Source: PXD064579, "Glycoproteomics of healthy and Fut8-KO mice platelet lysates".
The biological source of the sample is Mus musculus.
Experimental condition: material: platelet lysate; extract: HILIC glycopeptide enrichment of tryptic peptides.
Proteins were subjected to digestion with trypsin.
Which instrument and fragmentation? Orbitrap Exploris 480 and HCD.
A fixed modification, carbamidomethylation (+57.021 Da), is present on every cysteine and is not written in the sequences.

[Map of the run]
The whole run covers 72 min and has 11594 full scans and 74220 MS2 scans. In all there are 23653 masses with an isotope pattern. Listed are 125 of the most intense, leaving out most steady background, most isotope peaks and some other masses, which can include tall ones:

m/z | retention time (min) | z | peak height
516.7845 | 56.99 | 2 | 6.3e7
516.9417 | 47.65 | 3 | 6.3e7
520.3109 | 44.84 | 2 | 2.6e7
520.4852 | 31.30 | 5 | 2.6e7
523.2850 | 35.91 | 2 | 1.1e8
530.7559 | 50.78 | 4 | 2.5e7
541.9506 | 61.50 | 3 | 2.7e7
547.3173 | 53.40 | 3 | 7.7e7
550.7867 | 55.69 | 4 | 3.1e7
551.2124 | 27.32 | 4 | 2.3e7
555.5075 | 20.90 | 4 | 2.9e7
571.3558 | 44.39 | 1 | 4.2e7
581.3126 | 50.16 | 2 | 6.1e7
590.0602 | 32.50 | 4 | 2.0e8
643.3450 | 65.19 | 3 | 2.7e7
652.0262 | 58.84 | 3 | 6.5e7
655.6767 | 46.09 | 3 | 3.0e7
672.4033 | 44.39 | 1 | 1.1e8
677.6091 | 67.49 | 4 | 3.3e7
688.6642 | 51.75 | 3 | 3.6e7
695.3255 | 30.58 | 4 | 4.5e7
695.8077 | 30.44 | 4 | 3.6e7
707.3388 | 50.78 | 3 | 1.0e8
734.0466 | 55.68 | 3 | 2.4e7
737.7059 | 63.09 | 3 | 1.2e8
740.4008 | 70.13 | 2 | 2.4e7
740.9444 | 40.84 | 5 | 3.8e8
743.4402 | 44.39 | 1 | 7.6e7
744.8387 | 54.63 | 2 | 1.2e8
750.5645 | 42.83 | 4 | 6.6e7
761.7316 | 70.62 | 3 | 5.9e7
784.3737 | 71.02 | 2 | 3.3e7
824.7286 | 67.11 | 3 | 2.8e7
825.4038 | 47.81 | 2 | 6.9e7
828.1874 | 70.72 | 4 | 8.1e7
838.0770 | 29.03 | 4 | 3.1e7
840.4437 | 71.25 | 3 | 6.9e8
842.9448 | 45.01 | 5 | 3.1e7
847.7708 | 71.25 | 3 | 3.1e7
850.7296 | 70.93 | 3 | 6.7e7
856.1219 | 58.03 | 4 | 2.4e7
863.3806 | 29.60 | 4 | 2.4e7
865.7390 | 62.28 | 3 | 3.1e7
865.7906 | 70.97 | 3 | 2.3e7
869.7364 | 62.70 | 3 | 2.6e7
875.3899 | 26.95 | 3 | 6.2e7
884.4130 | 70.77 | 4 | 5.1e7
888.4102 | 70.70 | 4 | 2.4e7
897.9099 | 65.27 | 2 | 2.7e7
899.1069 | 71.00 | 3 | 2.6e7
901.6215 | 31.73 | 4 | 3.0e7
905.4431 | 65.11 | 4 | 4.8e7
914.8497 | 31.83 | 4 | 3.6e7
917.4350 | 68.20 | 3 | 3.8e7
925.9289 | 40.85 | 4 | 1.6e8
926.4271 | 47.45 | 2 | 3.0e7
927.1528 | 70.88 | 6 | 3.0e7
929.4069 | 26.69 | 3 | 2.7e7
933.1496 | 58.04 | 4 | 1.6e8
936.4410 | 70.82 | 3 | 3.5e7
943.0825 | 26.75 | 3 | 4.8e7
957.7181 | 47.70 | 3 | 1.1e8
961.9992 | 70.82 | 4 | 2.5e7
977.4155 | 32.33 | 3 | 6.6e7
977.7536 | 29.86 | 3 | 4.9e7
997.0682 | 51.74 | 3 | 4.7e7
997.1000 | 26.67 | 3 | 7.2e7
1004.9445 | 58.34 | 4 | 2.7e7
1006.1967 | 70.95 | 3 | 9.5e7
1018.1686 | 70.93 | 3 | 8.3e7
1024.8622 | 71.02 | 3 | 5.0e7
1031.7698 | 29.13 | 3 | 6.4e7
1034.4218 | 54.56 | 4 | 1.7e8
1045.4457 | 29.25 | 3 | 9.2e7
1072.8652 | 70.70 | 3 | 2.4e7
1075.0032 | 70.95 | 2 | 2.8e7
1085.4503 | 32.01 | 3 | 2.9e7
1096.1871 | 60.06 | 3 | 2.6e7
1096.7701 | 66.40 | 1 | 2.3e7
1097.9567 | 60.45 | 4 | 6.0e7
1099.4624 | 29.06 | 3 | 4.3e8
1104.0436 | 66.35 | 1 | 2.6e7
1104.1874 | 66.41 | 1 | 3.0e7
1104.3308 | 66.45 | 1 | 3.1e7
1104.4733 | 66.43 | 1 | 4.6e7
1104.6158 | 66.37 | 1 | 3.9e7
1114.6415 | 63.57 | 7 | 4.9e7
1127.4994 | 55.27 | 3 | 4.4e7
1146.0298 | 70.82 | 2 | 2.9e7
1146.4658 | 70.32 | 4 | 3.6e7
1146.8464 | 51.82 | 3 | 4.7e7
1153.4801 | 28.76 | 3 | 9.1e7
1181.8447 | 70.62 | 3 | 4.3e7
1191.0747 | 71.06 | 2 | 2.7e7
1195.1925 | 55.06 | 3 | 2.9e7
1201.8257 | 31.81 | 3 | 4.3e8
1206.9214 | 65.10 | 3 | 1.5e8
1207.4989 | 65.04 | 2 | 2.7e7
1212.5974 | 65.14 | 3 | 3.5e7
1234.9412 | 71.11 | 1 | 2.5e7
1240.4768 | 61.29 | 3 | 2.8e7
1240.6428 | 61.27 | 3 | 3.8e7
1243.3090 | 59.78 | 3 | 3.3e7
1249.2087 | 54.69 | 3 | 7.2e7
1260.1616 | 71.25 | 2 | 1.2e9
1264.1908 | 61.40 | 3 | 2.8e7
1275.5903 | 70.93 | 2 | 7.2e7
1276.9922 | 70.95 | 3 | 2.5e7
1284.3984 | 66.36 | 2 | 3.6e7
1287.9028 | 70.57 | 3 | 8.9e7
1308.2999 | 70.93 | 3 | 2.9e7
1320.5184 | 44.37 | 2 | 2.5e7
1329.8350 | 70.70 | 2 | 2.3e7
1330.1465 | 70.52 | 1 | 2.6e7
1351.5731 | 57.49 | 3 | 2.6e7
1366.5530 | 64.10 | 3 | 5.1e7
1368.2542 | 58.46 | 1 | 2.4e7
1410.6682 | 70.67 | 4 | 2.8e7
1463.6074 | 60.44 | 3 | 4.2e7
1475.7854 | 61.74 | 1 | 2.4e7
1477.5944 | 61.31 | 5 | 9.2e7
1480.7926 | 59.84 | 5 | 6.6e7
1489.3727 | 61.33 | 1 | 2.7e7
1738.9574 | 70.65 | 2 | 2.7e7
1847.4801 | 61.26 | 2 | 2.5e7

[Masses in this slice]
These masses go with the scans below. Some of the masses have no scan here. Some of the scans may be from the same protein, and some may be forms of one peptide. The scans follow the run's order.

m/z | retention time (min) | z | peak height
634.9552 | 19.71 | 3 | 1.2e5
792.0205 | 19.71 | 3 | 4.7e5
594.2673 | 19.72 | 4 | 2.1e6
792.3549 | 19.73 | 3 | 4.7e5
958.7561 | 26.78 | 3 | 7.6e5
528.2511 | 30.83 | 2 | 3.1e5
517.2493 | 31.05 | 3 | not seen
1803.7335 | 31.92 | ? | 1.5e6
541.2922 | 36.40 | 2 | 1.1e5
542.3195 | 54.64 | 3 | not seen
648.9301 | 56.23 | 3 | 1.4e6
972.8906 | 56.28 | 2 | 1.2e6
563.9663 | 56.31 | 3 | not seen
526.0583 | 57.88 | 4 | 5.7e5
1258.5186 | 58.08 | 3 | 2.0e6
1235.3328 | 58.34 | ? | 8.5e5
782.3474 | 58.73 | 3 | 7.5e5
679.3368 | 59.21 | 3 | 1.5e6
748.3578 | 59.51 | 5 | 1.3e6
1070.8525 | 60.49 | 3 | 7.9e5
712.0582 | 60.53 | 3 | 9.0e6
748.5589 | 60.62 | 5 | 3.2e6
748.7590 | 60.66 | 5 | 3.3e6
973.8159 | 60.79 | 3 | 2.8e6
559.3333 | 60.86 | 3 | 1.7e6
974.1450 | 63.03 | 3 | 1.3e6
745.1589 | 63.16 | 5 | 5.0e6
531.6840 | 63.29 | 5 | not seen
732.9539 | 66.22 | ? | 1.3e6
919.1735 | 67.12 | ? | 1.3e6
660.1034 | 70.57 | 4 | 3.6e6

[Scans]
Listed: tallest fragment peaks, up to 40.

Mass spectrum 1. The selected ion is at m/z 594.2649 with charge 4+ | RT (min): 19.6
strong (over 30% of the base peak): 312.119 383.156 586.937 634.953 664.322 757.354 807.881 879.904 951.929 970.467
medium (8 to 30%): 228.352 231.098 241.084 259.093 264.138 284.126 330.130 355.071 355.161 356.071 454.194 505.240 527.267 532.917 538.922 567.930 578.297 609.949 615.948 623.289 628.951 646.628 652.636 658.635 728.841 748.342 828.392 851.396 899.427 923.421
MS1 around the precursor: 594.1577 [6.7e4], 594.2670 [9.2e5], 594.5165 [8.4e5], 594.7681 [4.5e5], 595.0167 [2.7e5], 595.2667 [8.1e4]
Marked peaks:
y4+	527.27
y4++	264.14
y6+	757.35
y7+	828.39
y8+	899.43
y9+	970.47
y11++	578.30
y13++	664.32
y14++	728.84
y15+++	505.24
y16++	807.88
y16+++	538.92
y17++	851.40
y17+++	567.93
y18++	879.90
y18+++	586.94
y19++	923.42
y19+++	615.95
y20++	951.93
y20+++	634.95
y21+++	658.64
b2+	259.09
b3+	330.13
y15-H2O++	748.34
b2-H2O+	241.08
b3-H2O+	312.12
b4-H2O+	383.16
b5-H2O+	454.19
a2+	231.10
Match: EEAAAGSGSTGEGDGKAAATEHSQR (0.90)
From: 26S proteasome non-ATPase regulatory subunit 3 (Psmd3, P14685)

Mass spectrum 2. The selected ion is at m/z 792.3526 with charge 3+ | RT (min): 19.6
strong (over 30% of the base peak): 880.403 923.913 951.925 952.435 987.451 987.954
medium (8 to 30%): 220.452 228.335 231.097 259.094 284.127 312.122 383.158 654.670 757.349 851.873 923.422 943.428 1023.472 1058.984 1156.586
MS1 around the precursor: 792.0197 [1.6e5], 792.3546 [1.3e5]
Compared with scan 1, the neutral mass is about 1.01 Da heavier. The peaks in common include that scan's b2+. Shifted by that mass, divided by the ion's charge: that scan's y18++ to 880.40, y19++ to 923.91, y20++ to 952.44.
Marked peaks:
y11+	1156.59
y17++	851.87
y18++	880.40
y19++	923.91
y20++	952.44
y21++	987.95
y22++	1023.47
y23++	1058.98
b2+	259.09
y20-H2O++	943.43
b3-H2O+	312.12
b4-H2O+	383.16
a2+	231.10
Match: EEAAAGSGSTGEGDGKAAATEHSQ[+0.9840]R (0.70)
From: 26S proteasome non-ATPase regulatory subunit 3 (Psmd3, P14685), if the peptide is right

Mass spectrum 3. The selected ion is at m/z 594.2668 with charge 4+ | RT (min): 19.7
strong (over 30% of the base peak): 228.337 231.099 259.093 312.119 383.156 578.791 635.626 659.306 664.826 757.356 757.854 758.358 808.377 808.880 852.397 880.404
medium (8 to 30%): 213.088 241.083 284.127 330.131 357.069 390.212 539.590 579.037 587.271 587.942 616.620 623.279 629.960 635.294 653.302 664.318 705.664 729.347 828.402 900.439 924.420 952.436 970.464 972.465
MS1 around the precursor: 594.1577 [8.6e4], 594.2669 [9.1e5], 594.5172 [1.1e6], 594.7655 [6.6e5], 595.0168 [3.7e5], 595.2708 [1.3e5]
Same precursor as scan 1 and at about the same time. Recurring here: that scan's b2+, b3+, y6+, y7+, y9+ and y13++.
Marked peaks:
y3+	390.21
y6+	757.36
y7+	828.40
y9+	970.46
y13++	664.32
b2+	259.09
b3+	330.13
b2-H2O+	241.08
b3-H2O+	312.12
b4-H2O+	383.16
a2+	231.10
Match: EEAAAGSGSTGEGDGKAAATEHSQR (0.90)
From: 26S proteasome non-ATPase regulatory subunit 3 (Psmd3, P14685)

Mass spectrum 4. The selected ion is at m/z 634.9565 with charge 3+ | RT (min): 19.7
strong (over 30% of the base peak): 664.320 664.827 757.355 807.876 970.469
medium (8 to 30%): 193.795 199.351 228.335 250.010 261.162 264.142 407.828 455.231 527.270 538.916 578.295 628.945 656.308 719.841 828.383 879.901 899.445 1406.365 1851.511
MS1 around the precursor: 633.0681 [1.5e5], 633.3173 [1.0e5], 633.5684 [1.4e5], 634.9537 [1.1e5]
Against scan 1, this peptide measures about 471.18 Da lighter. The two peak together, so the shorter may have broken off the longer in the ion source. The peaks in common include that scan's y4+, y6+, y7+, y9+, y11++, y13++, y16++ and y18++.
Marked peaks:
y4+	527.27
y5+	656.31
y6+	757.36
y7+	828.38
y9+	970.47
y11++	578.30
y13++	664.32
y16++	807.88
y18++	879.90
y14-H2O++	719.84
p-H2O+++	628.95
y13++ 13C	664.83
Match: GSGSTGEGDGKAAATEHSQR (0.99)
From: 26S proteasome non-ATPase regulatory subunit 3 (Psmd3, P14685)

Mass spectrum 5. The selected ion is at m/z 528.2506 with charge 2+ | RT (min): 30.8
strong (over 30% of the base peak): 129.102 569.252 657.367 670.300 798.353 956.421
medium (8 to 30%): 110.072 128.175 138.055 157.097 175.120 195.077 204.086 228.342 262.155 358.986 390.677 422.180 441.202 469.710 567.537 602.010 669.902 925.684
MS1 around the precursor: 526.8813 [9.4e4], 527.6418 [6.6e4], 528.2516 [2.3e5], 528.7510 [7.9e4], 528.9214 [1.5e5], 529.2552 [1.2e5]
Marked peaks:
y1+	175.12
y2+	262.16
y3+	422.18
y4+	569.25
y5+	670.30
y6+	798.35
y8+	956.42
b2+	157.10
y6-H2O++	390.68
y7-H2O++	441.20
y8-H2O++	469.71
a2+	129.10
Match: VGTQTFCSR (0.99)
From: Extended synaptotagmin-1 (Esyt1, Q3U7R1)

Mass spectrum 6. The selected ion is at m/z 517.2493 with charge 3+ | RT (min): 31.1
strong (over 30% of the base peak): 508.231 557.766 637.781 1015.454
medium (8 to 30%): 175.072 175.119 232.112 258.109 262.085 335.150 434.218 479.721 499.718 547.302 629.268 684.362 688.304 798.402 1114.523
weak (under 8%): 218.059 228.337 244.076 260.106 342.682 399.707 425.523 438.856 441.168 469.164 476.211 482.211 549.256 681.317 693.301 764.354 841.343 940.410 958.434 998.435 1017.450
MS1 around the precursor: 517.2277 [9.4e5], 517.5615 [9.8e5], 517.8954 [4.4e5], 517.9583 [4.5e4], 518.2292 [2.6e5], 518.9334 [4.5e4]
Marked peaks: no ion series assigned
Match: unidentified
Some peaks fit a peptide that may have been co-isolated: SSTCVGCNHLVCR (3+), giving b2+ 175.07, y1+ 175.12, y2+ 335.15, y3+ 434.22, y4+ 547.30, y5+ 684.36, y6+ 798.40, y7+ 958.43, y8+ 1015.45, y9+ 1114.52

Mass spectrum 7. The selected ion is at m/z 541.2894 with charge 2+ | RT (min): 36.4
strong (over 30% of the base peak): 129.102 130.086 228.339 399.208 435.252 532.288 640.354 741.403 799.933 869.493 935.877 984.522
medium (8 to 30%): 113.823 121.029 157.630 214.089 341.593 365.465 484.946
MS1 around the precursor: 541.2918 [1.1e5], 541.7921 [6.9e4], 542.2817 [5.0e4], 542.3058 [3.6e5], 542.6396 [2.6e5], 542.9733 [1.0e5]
Marked peaks:
y3+	399.21
y5+	640.35
y6+	741.40
y7+	869.49
y7++	435.25
y8+	984.52
p-H2O++	532.29
Match: PDKTQLHSR (0.99)
From: Fermitin family homolog 3 (Fermt3, Q8K1B8)

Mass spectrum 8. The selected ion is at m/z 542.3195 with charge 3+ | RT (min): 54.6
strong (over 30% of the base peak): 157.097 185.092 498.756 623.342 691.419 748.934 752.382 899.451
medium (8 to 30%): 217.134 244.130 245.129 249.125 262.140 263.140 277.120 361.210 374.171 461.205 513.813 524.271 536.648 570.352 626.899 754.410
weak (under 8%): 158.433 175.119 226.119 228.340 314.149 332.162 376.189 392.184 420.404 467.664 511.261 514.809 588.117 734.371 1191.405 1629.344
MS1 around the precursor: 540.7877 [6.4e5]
Marked peaks:
y1+	175.12
y9++	513.81
y10++	570.35
y11++	626.90
y12++	691.42
y13++	748.93
b2+	244.13
b2-H2O+	226.12
p-NH3+++	536.65
Match: KDEILGIANNRLIR (0.90)
From: Fermitin family homolog 3 (Fermt3, Q8K1B8)
Another precursor seems to contribute: SPFEVYVDK (2+), giving b2+ 185.09, y2+ 262.14, b3+ 332.16, y3+ 361.21, b4+ 461.21, y4+ 524.27, y5+ 623.34, y6+ 752.38, y7+ 899.45

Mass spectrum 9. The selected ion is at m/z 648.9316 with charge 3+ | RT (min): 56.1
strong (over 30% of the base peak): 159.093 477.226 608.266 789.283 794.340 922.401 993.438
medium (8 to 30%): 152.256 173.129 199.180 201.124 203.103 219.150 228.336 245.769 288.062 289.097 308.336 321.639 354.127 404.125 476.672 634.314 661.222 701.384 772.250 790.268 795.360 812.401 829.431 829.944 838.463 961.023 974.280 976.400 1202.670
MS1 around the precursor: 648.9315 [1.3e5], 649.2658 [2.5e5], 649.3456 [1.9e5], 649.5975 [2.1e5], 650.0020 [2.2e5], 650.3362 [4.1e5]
Marked peaks:
y4+	477.23
y5+	608.27
y6+	794.34
y7+	922.40
y8+	993.44
b2+	289.10
b3+	404.13
b5+	661.22
b6+	789.28
y8-NH3+	976.40
b6-NH3+	772.25
W immonium	159.09
Match: CQDEQQYAQWMAACR (0.99)
From: Fermitin family homolog 3 (Fermt3, Q8K1B8)

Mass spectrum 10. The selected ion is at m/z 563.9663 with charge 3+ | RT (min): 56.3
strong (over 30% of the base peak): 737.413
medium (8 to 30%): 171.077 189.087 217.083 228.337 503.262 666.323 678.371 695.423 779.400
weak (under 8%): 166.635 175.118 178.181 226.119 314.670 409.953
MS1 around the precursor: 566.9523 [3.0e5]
Marked peaks:
y1+	175.12
y4+	503.26
y5+	666.32
y6+	779.40
y12++	737.41
b2+	217.08
a2+	189.09
int(PVRLTQ)	695.42
Match: TDPVRLTQLYEQAR (0.90)
From: Fermitin family homolog 3 (Fermt3, Q8K1B8)

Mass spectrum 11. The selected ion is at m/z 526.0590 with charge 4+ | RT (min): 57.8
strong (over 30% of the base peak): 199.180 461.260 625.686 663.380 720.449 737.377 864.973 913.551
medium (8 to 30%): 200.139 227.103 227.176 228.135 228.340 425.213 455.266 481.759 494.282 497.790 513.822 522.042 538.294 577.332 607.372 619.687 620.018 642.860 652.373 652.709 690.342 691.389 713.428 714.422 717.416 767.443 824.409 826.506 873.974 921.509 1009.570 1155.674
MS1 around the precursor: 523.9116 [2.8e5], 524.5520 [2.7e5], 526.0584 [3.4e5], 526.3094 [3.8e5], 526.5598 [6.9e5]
Marked peaks:
y6+	713.43
y7+	826.51
y8+	913.55
y9++	513.82
y10+	1155.67
y11++	642.86
y12++	691.39
y12+++	461.26
y16+++	625.69
y17+++	663.38
y17++++	497.79
b2+	227.18
b6+	720.45
b9++	538.29
b17+++	652.37
a2+	199.18
int(PE)	227.10
int(SIRH)	494.28
b17+++ 13C	652.71
Match: LLSIRHPEELSLLRAPEK (0.99)
From: Fermitin family homolog 3 (Fermt3, Q8K1B8)

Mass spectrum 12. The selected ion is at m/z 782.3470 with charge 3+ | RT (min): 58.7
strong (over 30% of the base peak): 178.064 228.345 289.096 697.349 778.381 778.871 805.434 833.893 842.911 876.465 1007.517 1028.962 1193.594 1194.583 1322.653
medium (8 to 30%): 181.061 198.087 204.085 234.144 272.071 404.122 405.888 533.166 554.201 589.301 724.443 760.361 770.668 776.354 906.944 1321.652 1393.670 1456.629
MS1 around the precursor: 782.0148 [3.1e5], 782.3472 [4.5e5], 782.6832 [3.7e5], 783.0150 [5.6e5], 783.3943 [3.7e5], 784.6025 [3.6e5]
Against scan 9, this peptide measures about 400.25 Da heavier. Recurring here: scan 9's b2+ and b3+. Shifted by that mass: that scan's y7+ to 1322.65 (y11+ here), y8+ to 1393.67 (y12+ here).
Marked peaks:
y2+	234.14
y7+	805.43
y8+	876.47
y9+	1007.52
y10+	1193.59
y11+	1322.65
y12+	1393.67
y12++	697.35
y13++	778.87
y14++	842.91
y17++	1028.96
b2+	289.10
b3+	404.12
b4+	533.17
y14-H2O++	833.89
b2-NH3+	272.07
Match: CQDEQQYAQ[+0.9840]WMAACRLASK (0.70) or CQDEQQ[+0.9840]YAQWMAACRLASK (0.10)
Localization is not certain.
From: Fermitin family homolog 3 (Fermt3, Q8K1B8), if the peptide is right

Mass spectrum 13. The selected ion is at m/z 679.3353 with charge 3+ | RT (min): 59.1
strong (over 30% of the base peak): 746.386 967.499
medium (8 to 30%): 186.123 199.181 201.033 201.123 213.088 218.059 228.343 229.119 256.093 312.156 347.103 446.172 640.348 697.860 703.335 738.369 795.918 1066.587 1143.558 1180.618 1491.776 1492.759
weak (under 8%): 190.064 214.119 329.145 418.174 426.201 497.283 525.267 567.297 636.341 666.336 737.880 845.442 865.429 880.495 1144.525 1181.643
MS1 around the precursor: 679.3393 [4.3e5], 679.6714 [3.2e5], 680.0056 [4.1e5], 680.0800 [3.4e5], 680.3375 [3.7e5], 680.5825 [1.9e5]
Marked peaks:
y4+	567.30
y8+	967.50
y9+	1066.59
y10+	1180.62
y11++	640.35
y12++	697.86
y13+	1491.78
y13++	746.39
y14++	795.92
y15++	845.44
b2+	218.06
b3+	347.10
b4+	446.17
y13-NH3++	737.88
a2+	190.06
a4+	418.17
int(VN-CO)	186.12
int(EV-CO)	201.12
int(PD)	213.09
int(VN)	214.12
int(EV)	229.12
int(VPD)	312.16
int(DVN)	329.15
int(PDVN)	426.20
int(PDVNV)	525.27
Match: GCEVVPDVNVSGQKFCIK (0.99)
From: Fermitin family homolog 3 (Fermt3, Q8K1B8)

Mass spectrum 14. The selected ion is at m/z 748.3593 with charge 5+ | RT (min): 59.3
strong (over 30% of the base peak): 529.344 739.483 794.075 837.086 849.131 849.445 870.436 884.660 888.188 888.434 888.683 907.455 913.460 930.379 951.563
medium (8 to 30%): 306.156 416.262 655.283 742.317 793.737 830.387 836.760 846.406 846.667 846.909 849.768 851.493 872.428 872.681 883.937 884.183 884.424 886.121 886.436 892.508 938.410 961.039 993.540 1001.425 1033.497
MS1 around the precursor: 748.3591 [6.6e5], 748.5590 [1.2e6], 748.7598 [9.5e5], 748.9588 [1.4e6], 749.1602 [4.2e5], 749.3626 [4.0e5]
Marked peaks:
y3+	416.26
y4+	529.34
y6+	739.48
y8+	951.56
y20+++	793.74
y21+++	836.76
y22+++	870.44
b9+	930.38
b10+	1001.43
int(PAH)	306.16
int(PAHFSD)	655.28
y20+++ 13C	794.08
Match: GMPAHFSDSAQTEACYHM[+15.9949]LSRPQPAPDPLLLQR (0.85)
From: Fermitin family homolog 3 (Fermt3, Q8K1B8)

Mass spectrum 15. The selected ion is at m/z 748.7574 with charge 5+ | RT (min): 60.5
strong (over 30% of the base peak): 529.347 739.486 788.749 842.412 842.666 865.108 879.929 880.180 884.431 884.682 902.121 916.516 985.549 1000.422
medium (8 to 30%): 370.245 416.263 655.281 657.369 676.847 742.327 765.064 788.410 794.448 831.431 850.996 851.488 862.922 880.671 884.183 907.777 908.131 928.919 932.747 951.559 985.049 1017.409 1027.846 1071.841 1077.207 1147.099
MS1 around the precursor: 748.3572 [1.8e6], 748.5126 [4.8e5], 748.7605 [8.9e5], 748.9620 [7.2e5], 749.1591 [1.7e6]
Marked peaks:
y3+	416.26
y4+	529.35
y6+	739.49
y6++	370.25
y8+	951.56
y14++	794.45
y15++	851.00
y16++	916.52
y17++	985.05
y20+++	788.41
y21+++	831.43
y22+++	865.11
y27+++	1027.85
b10+	1017.41
b27+++	1000.42
int(PAHFSD)	655.28
y20+++ 13C	788.75
y17++ 13C	985.55
Match: GM[+15.9949]PAHFSDSAQTEACYHMLSRPQPAPDPLLLQR via the M+2 peak (0.80) or GM[+15.9949]PAHFSDSAQ[+0.9840]TEACYHMLSRPQPAPDPLLLQR via the M+1 peak (0.05)
The extra dalton could be deamidation or an isotope peak.
From: Fermitin family homolog 3 (Fermt3, Q8K1B8)

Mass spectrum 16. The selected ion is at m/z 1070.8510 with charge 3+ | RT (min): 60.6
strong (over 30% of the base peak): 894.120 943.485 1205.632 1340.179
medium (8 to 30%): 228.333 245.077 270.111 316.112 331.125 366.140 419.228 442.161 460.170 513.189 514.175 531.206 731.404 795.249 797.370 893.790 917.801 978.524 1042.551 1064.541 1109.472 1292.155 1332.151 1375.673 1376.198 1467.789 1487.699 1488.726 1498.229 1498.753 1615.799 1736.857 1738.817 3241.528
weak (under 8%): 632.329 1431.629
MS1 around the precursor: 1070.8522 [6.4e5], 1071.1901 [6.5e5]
Marked peaks:
y4+	419.23
y6+	632.33
y7+	731.40
y9+	943.49
y10+	1042.55
y14+	1487.70
y15+	1615.80
y18++	978.52
y22++	1205.63
y25++	1340.18
y26++	1375.67
b3+	331.13
b4+	460.17
b5+	531.21
y28-H2O++	1488.73
b4-H2O+	442.16
b5-H2O+	513.19
b5-NH3+	514.18
int(DE)	245.08
int(PGD)	270.11
int(DEA)	316.11
Match: SQDEAPGDPTQQLNLKGCEVVPDVNVSGQK via the M+1 peak (0.90)
From: Fermitin family homolog 3 (Fermt3, Q8K1B8)

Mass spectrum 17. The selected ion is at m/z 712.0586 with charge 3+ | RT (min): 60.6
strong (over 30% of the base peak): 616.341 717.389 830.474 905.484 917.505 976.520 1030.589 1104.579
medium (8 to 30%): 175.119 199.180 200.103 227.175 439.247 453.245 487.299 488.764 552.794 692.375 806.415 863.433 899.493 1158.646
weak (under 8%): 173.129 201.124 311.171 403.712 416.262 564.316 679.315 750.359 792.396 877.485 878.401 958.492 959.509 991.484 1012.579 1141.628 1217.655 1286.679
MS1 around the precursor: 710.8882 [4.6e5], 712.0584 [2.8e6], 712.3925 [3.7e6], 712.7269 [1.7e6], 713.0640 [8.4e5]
Marked peaks:
y1+	175.12
y3+	416.26
y4+	487.30
y5+	616.34
y6+	717.39
y7+	830.47
y8+	917.51
y9+	1030.59
y10+	1158.65
b2+	227.18
b5+	564.32
b6+	692.38
b7+	806.42
b7++	403.71
b8+	905.48
b8++	453.25
b9+	976.52
b9++	488.76
b10+	1104.58
b10++	552.79
b11+	1217.66
y8-H2O+	899.49
y9-H2O+	1012.58
y10-NH3+	1141.63
b12-H2O+	1286.68
a2+	199.18
a8+	877.49
int(LS-CO)	173.13
int(AQ)	200.10
int(LS)	201.12
Match: ILEAHQNVAQLSLTEAQLR (0.99)
From: Fermitin family homolog 3 (Fermt3, Q8K1B8)

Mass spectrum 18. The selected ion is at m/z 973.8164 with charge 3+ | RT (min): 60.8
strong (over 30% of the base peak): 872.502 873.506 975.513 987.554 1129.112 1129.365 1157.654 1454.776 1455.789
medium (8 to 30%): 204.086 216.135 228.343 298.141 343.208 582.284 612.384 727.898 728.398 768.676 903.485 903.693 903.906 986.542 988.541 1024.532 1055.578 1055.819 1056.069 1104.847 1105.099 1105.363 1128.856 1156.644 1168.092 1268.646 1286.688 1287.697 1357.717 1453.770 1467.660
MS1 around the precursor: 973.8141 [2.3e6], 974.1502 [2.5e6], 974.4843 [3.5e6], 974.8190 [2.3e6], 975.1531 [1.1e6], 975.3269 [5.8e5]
Marked peaks:
y3+	343.21
y6+	612.38
y8+	872.50
y9+	986.54
y11+	1156.64
y14+	1453.77
y12-NH3+	1268.65
int(PEA)	298.14
int(PAEGLN)	582.28
Match: AGGSNGGSGNKPQGPEAPAEGLNPYGLVAPR (0.60)
From: Fermitin family homolog 3 (Fermt3, Q8K1B8), if the peptide is right

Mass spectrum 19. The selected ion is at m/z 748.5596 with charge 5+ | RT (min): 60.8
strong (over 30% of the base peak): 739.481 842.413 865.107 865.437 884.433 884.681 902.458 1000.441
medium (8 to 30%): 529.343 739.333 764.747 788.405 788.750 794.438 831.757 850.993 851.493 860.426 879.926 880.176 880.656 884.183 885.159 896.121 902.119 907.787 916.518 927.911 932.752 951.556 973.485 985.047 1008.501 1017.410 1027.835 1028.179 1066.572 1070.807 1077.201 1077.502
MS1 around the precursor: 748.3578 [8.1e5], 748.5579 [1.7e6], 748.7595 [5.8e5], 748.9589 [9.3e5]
Marked peaks:
y4+	529.34
y6+	739.48
y8+	951.56
y14++	794.44
y15++	850.99
y16++	916.52
y17++	985.05
y18++	1066.57
y20+++	788.41
y22+++	865.11
y23+++	907.79
y27+++	1027.84
b10+	1017.41
b27+++	1000.44
y15++ 13C	851.49
y22+++ 13C	865.44
Match: GM[+15.9949]PAHFSDSAQTEACYHMLSRPQPAPDPLLLQR via the M+1 peak (0.85)
From: Fermitin family homolog 3 (Fermt3, Q8K1B8)

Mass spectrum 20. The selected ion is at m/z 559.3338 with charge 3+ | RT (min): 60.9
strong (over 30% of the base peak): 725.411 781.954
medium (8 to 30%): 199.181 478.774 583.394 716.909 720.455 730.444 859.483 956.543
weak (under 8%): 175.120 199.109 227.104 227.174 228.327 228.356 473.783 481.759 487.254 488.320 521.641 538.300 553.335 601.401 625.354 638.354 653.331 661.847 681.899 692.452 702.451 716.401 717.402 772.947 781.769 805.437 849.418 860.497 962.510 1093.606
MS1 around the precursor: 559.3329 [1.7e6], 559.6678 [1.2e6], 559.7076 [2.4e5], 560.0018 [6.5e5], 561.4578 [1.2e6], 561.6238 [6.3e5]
Relative to scan 11, the neutral mass is about 425.23 Da lighter. The peaks in common include that scan's b2+, b6+ and b9++. Shifted by that mass, divided by the ion's charge: that scan's y8+ to 488.32 (y4+ here), y10+ to 730.44 (y6+ here), y12++ to 478.77 (y8++ here), y17+++ to 521.64 (y13+++ here).
Marked peaks:
y1+	175.12
y4+	488.32
y5+	601.40
y6+	730.44
y7+	859.48
y8+	956.54
y8++	478.77
y9+	1093.61
y10++	625.35
y11++	681.90
y12++	725.41
y13++	781.95
y13+++	521.64
b2+	227.17
b5+	583.39
b6+	720.46
b8++	473.78
b9++	538.30
b11++	638.35
y12-H2O++	716.40
y12-NH3++	716.91
y13-H2O++	772.95
b6-H2O+	702.45
a2+	199.18
a6+	692.45
p-H2O+++	553.34
int(PE-CO)	199.11
int(PE)	227.10
Match: LLSIRHPEELSLLR (0.99)
From: Fermitin family homolog 3 (Fermt3, Q8K1B8)

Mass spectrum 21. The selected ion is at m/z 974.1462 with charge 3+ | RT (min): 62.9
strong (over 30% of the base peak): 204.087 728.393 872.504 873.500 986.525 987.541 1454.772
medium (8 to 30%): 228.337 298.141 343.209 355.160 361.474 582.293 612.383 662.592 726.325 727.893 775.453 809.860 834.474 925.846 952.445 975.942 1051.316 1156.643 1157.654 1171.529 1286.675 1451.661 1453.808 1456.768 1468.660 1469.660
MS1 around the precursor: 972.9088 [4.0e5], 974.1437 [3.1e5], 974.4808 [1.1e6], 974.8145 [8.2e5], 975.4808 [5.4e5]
Marked peaks:
y3+	343.21
y6+	612.38
y7+	775.45
y8+	872.50
y9+	987.54
y11+	1157.65
y12+	1286.68
y14+	1454.77
y14++	727.89
int(PEA)	298.14
y14++ 13C	728.39
Match: AGGSNGGSGNKPQGPEAPAEGLN[+0.9840]PYGLVAPR (0.90)
From: Fermitin family homolog 3 (Fermt3, Q8K1B8)

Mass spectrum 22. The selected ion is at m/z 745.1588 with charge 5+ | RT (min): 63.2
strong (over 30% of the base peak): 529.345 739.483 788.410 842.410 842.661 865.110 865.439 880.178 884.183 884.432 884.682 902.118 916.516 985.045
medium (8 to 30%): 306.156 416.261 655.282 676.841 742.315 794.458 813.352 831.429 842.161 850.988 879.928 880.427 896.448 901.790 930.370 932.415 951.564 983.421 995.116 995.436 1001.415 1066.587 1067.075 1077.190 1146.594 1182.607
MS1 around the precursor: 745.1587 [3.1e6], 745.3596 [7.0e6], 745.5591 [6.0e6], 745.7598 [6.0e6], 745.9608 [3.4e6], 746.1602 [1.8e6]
Relative to scan 14, this peptide measures about 16.00 Da lighter. Shared peaks include that scan's b9+, b10+, y3+, y4+, y6+ and y8+. Shifted by that mass, divided by the ion's charge: scan 14's y20+++ to 788.41, y21+++ to 831.43, y22+++ to 865.11.
Marked peaks:
y3+	416.26
y4+	529.35
y6+	739.48
y8+	951.56
y14++	794.46
y15++	850.99
y16++	916.52
y17++	985.05
y18++	1066.59
y19++	1146.59
y20+++	788.41
y21+++	831.43
y22+++	865.11
b9+	930.37
b10+	1001.42
b27+++	995.12
b10-H2O+	983.42
int(PAH)	306.16
int(PAHFSD)	655.28
y22+++ 13C	865.44
Match: GMPAHFSDSAQTEACYHMLSRPQPAPDPLLLQR (0.90)
From: Fermitin family homolog 3 (Fermt3, Q8K1B8)

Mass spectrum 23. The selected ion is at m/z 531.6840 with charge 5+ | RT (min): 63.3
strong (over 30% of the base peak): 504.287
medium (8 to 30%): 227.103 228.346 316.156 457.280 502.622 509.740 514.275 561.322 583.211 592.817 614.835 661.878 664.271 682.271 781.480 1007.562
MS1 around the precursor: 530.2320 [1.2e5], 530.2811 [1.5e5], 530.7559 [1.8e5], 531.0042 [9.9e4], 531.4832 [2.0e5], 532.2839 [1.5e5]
Marked peaks:
y8+	1007.56
y8++	504.29
y11++	661.88
b5+	457.28
int(PE)	227.10
Match: LKGSAPSDM[+15.9949]LDSLTTIPELKDHLR via the M+1 peak (0.60)
From: Fermitin family homolog 3 (Fermt3, Q8K1B8), if the peptide is right

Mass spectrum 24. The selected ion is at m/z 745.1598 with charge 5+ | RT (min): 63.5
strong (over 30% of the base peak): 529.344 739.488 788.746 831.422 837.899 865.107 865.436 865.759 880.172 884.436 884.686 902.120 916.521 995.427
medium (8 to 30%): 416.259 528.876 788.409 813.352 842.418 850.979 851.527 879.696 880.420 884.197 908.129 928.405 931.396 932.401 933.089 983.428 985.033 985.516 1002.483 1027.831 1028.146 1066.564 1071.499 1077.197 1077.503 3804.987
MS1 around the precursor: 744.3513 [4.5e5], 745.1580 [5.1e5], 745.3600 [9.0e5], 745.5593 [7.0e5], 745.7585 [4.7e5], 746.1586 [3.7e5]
Same precursor as scan 22 and at about the same time. The peaks in common include that scan's y6+, y15++, y16++, y17++, y18++, y20+++, y21+++ and y22+++.
Marked peaks:
y3+	416.26
y4+	529.34
y6+	739.49
y15++	850.98
y16++	916.52
y17++	985.03
y18++	1066.56
y20+++	788.41
y21+++	831.42
y22+++	865.11
y27+++	1027.83
y20+++ 13C	788.75
y22+++ 13C	865.44
Match: GMPAHFSDSAQTEACYHMLSRPQPAPDPLLLQR (0.90)
From: Fermitin family homolog 3 (Fermt3, Q8K1B8)

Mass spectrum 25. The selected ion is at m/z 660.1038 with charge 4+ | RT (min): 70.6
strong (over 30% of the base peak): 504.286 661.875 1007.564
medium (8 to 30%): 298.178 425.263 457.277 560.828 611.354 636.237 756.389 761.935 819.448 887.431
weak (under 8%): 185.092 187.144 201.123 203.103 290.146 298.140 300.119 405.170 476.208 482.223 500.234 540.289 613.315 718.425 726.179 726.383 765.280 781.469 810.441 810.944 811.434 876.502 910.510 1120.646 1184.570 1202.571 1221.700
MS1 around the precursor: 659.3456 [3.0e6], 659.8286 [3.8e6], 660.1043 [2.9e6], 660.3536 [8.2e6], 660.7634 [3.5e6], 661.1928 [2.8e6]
Marked peaks:
y3+	425.26
y4+	540.29
y6+	781.47
y7+	910.51
y8+	1007.56
y8++	504.29
y9+	1120.65
y9++	560.83
y10+	1221.70
y10++	611.35
y11++	661.88
y12++	718.43
y13++	761.94
y14++	819.45
b5+	457.28
b8+	756.39
b9+	887.43
b12+	1202.57
y14-H2O++	810.44
b12-H2O+	1184.57
int(PS)	185.09
int(SL)	201.12
int(TT)	203.10
int(PSD)	300.12
y14-H2O++ 13C	810.94
Match: LKGSAPSDMLDSLTTIPELKDHLR (0.99)
From: Fermitin family homolog 3 (Fermt3, Q8K1B8)

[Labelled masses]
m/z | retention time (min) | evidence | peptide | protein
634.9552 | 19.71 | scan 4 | GSGSTGEGDGKAAATEHSQR | Psmd3
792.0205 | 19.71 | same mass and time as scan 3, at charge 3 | EEAAAGSGSTGEGDGKAAATEHSQR | Psmd3
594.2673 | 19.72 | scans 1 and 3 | EEAAAGSGSTGEGDGKAAATEHSQR | Psmd3
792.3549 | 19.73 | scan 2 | EEAAAGSGSTGEGDGKAAATEHSQ[+0.9840]R (uncertain) | Psmd3, if the peptide is right
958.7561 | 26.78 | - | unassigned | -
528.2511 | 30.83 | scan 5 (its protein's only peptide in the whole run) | VGTQTFCSR | Esyt1 (rests on one peptide)
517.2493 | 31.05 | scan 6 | unassigned | -
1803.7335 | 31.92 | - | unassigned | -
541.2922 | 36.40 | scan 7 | PDKTQLHSR | Fermt3
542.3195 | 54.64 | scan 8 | KDEILGIANNRLIR | Fermt3
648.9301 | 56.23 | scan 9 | CQDEQQYAQWMAACR | Fermt3
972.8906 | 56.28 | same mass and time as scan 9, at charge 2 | CQDEQQYAQWMAACR | Fermt3
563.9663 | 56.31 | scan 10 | TDPVRLTQLYEQAR | Fermt3
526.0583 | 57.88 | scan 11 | LLSIRHPEELSLLRAPEK | Fermt3
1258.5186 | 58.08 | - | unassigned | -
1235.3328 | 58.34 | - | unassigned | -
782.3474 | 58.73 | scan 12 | CQDEQQYAQ[+0.9840]WMAACRLASK (uncertain) | Fermt3, if the peptide is right
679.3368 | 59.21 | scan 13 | GCEVVPDVNVSGQKFCIK | Fermt3
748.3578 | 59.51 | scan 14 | GMPAHFSDSAQTEACYHM[+15.9949]LSRPQPAPDPLLLQR | Fermt3
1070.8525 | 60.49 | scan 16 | SQDEAPGDPTQQLNLKGCEVVPDVNVSGQK via the M+1 peak | Fermt3
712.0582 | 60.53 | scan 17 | ILEAHQNVAQLSLTEAQLR | Fermt3
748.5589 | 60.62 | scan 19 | GM[+15.9949]PAHFSDSAQTEACYHMLSRPQPAPDPLLLQR via the M+1 peak | Fermt3
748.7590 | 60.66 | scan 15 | GM[+15.9949]PAHFSDSAQTEACYHMLSRPQPAPDPLLLQR via the M+2 peak (uncertain) | Fermt3
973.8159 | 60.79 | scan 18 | AGGSNGGSGNKPQGPEAPAEGLNPYGLVAPR (uncertain) | Fermt3, if the peptide is right
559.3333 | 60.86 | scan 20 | LLSIRHPEELSLLR | Fermt3
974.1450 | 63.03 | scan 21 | AGGSNGGSGNKPQGPEAPAEGLN[+0.9840]PYGLVAPR | Fermt3
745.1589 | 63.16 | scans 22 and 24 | GMPAHFSDSAQTEACYHMLSRPQPAPDPLLLQR | Fermt3
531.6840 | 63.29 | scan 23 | LKGSAPSDM[+15.9949]LDSLTTIPELKDHLR via the M+1 peak (uncertain) | Fermt3, if the peptide is right
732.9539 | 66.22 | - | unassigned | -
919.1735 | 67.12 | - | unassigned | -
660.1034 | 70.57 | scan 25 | LKGSAPSDMLDSLTTIPELKDHLR | Fermt3

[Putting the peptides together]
- Scans 1, 3 and 4: 2 peptides of 26S proteasome non-ATPase regulatory subunit 3 (Psmd3, P14685). These scans cover residues 37-61 of its 530 residues. Scan 2 may belong here too.
- Scans 7, 8, 9, 10, 11, 13, 14, 15, 16, 17, 19, 20, 21, 22, 24 and 25: 12 peptides of Fermitin family homolog 3 (Fermt3, Q8K1B8). These scans cover residues 130-147, 180-212, 220-228, 263-276, 334-357, 386-419, 435-449, 478-508, 522-540 and 565-578 of its 665 residues. Scans 12, 18 and 23 may belong here too.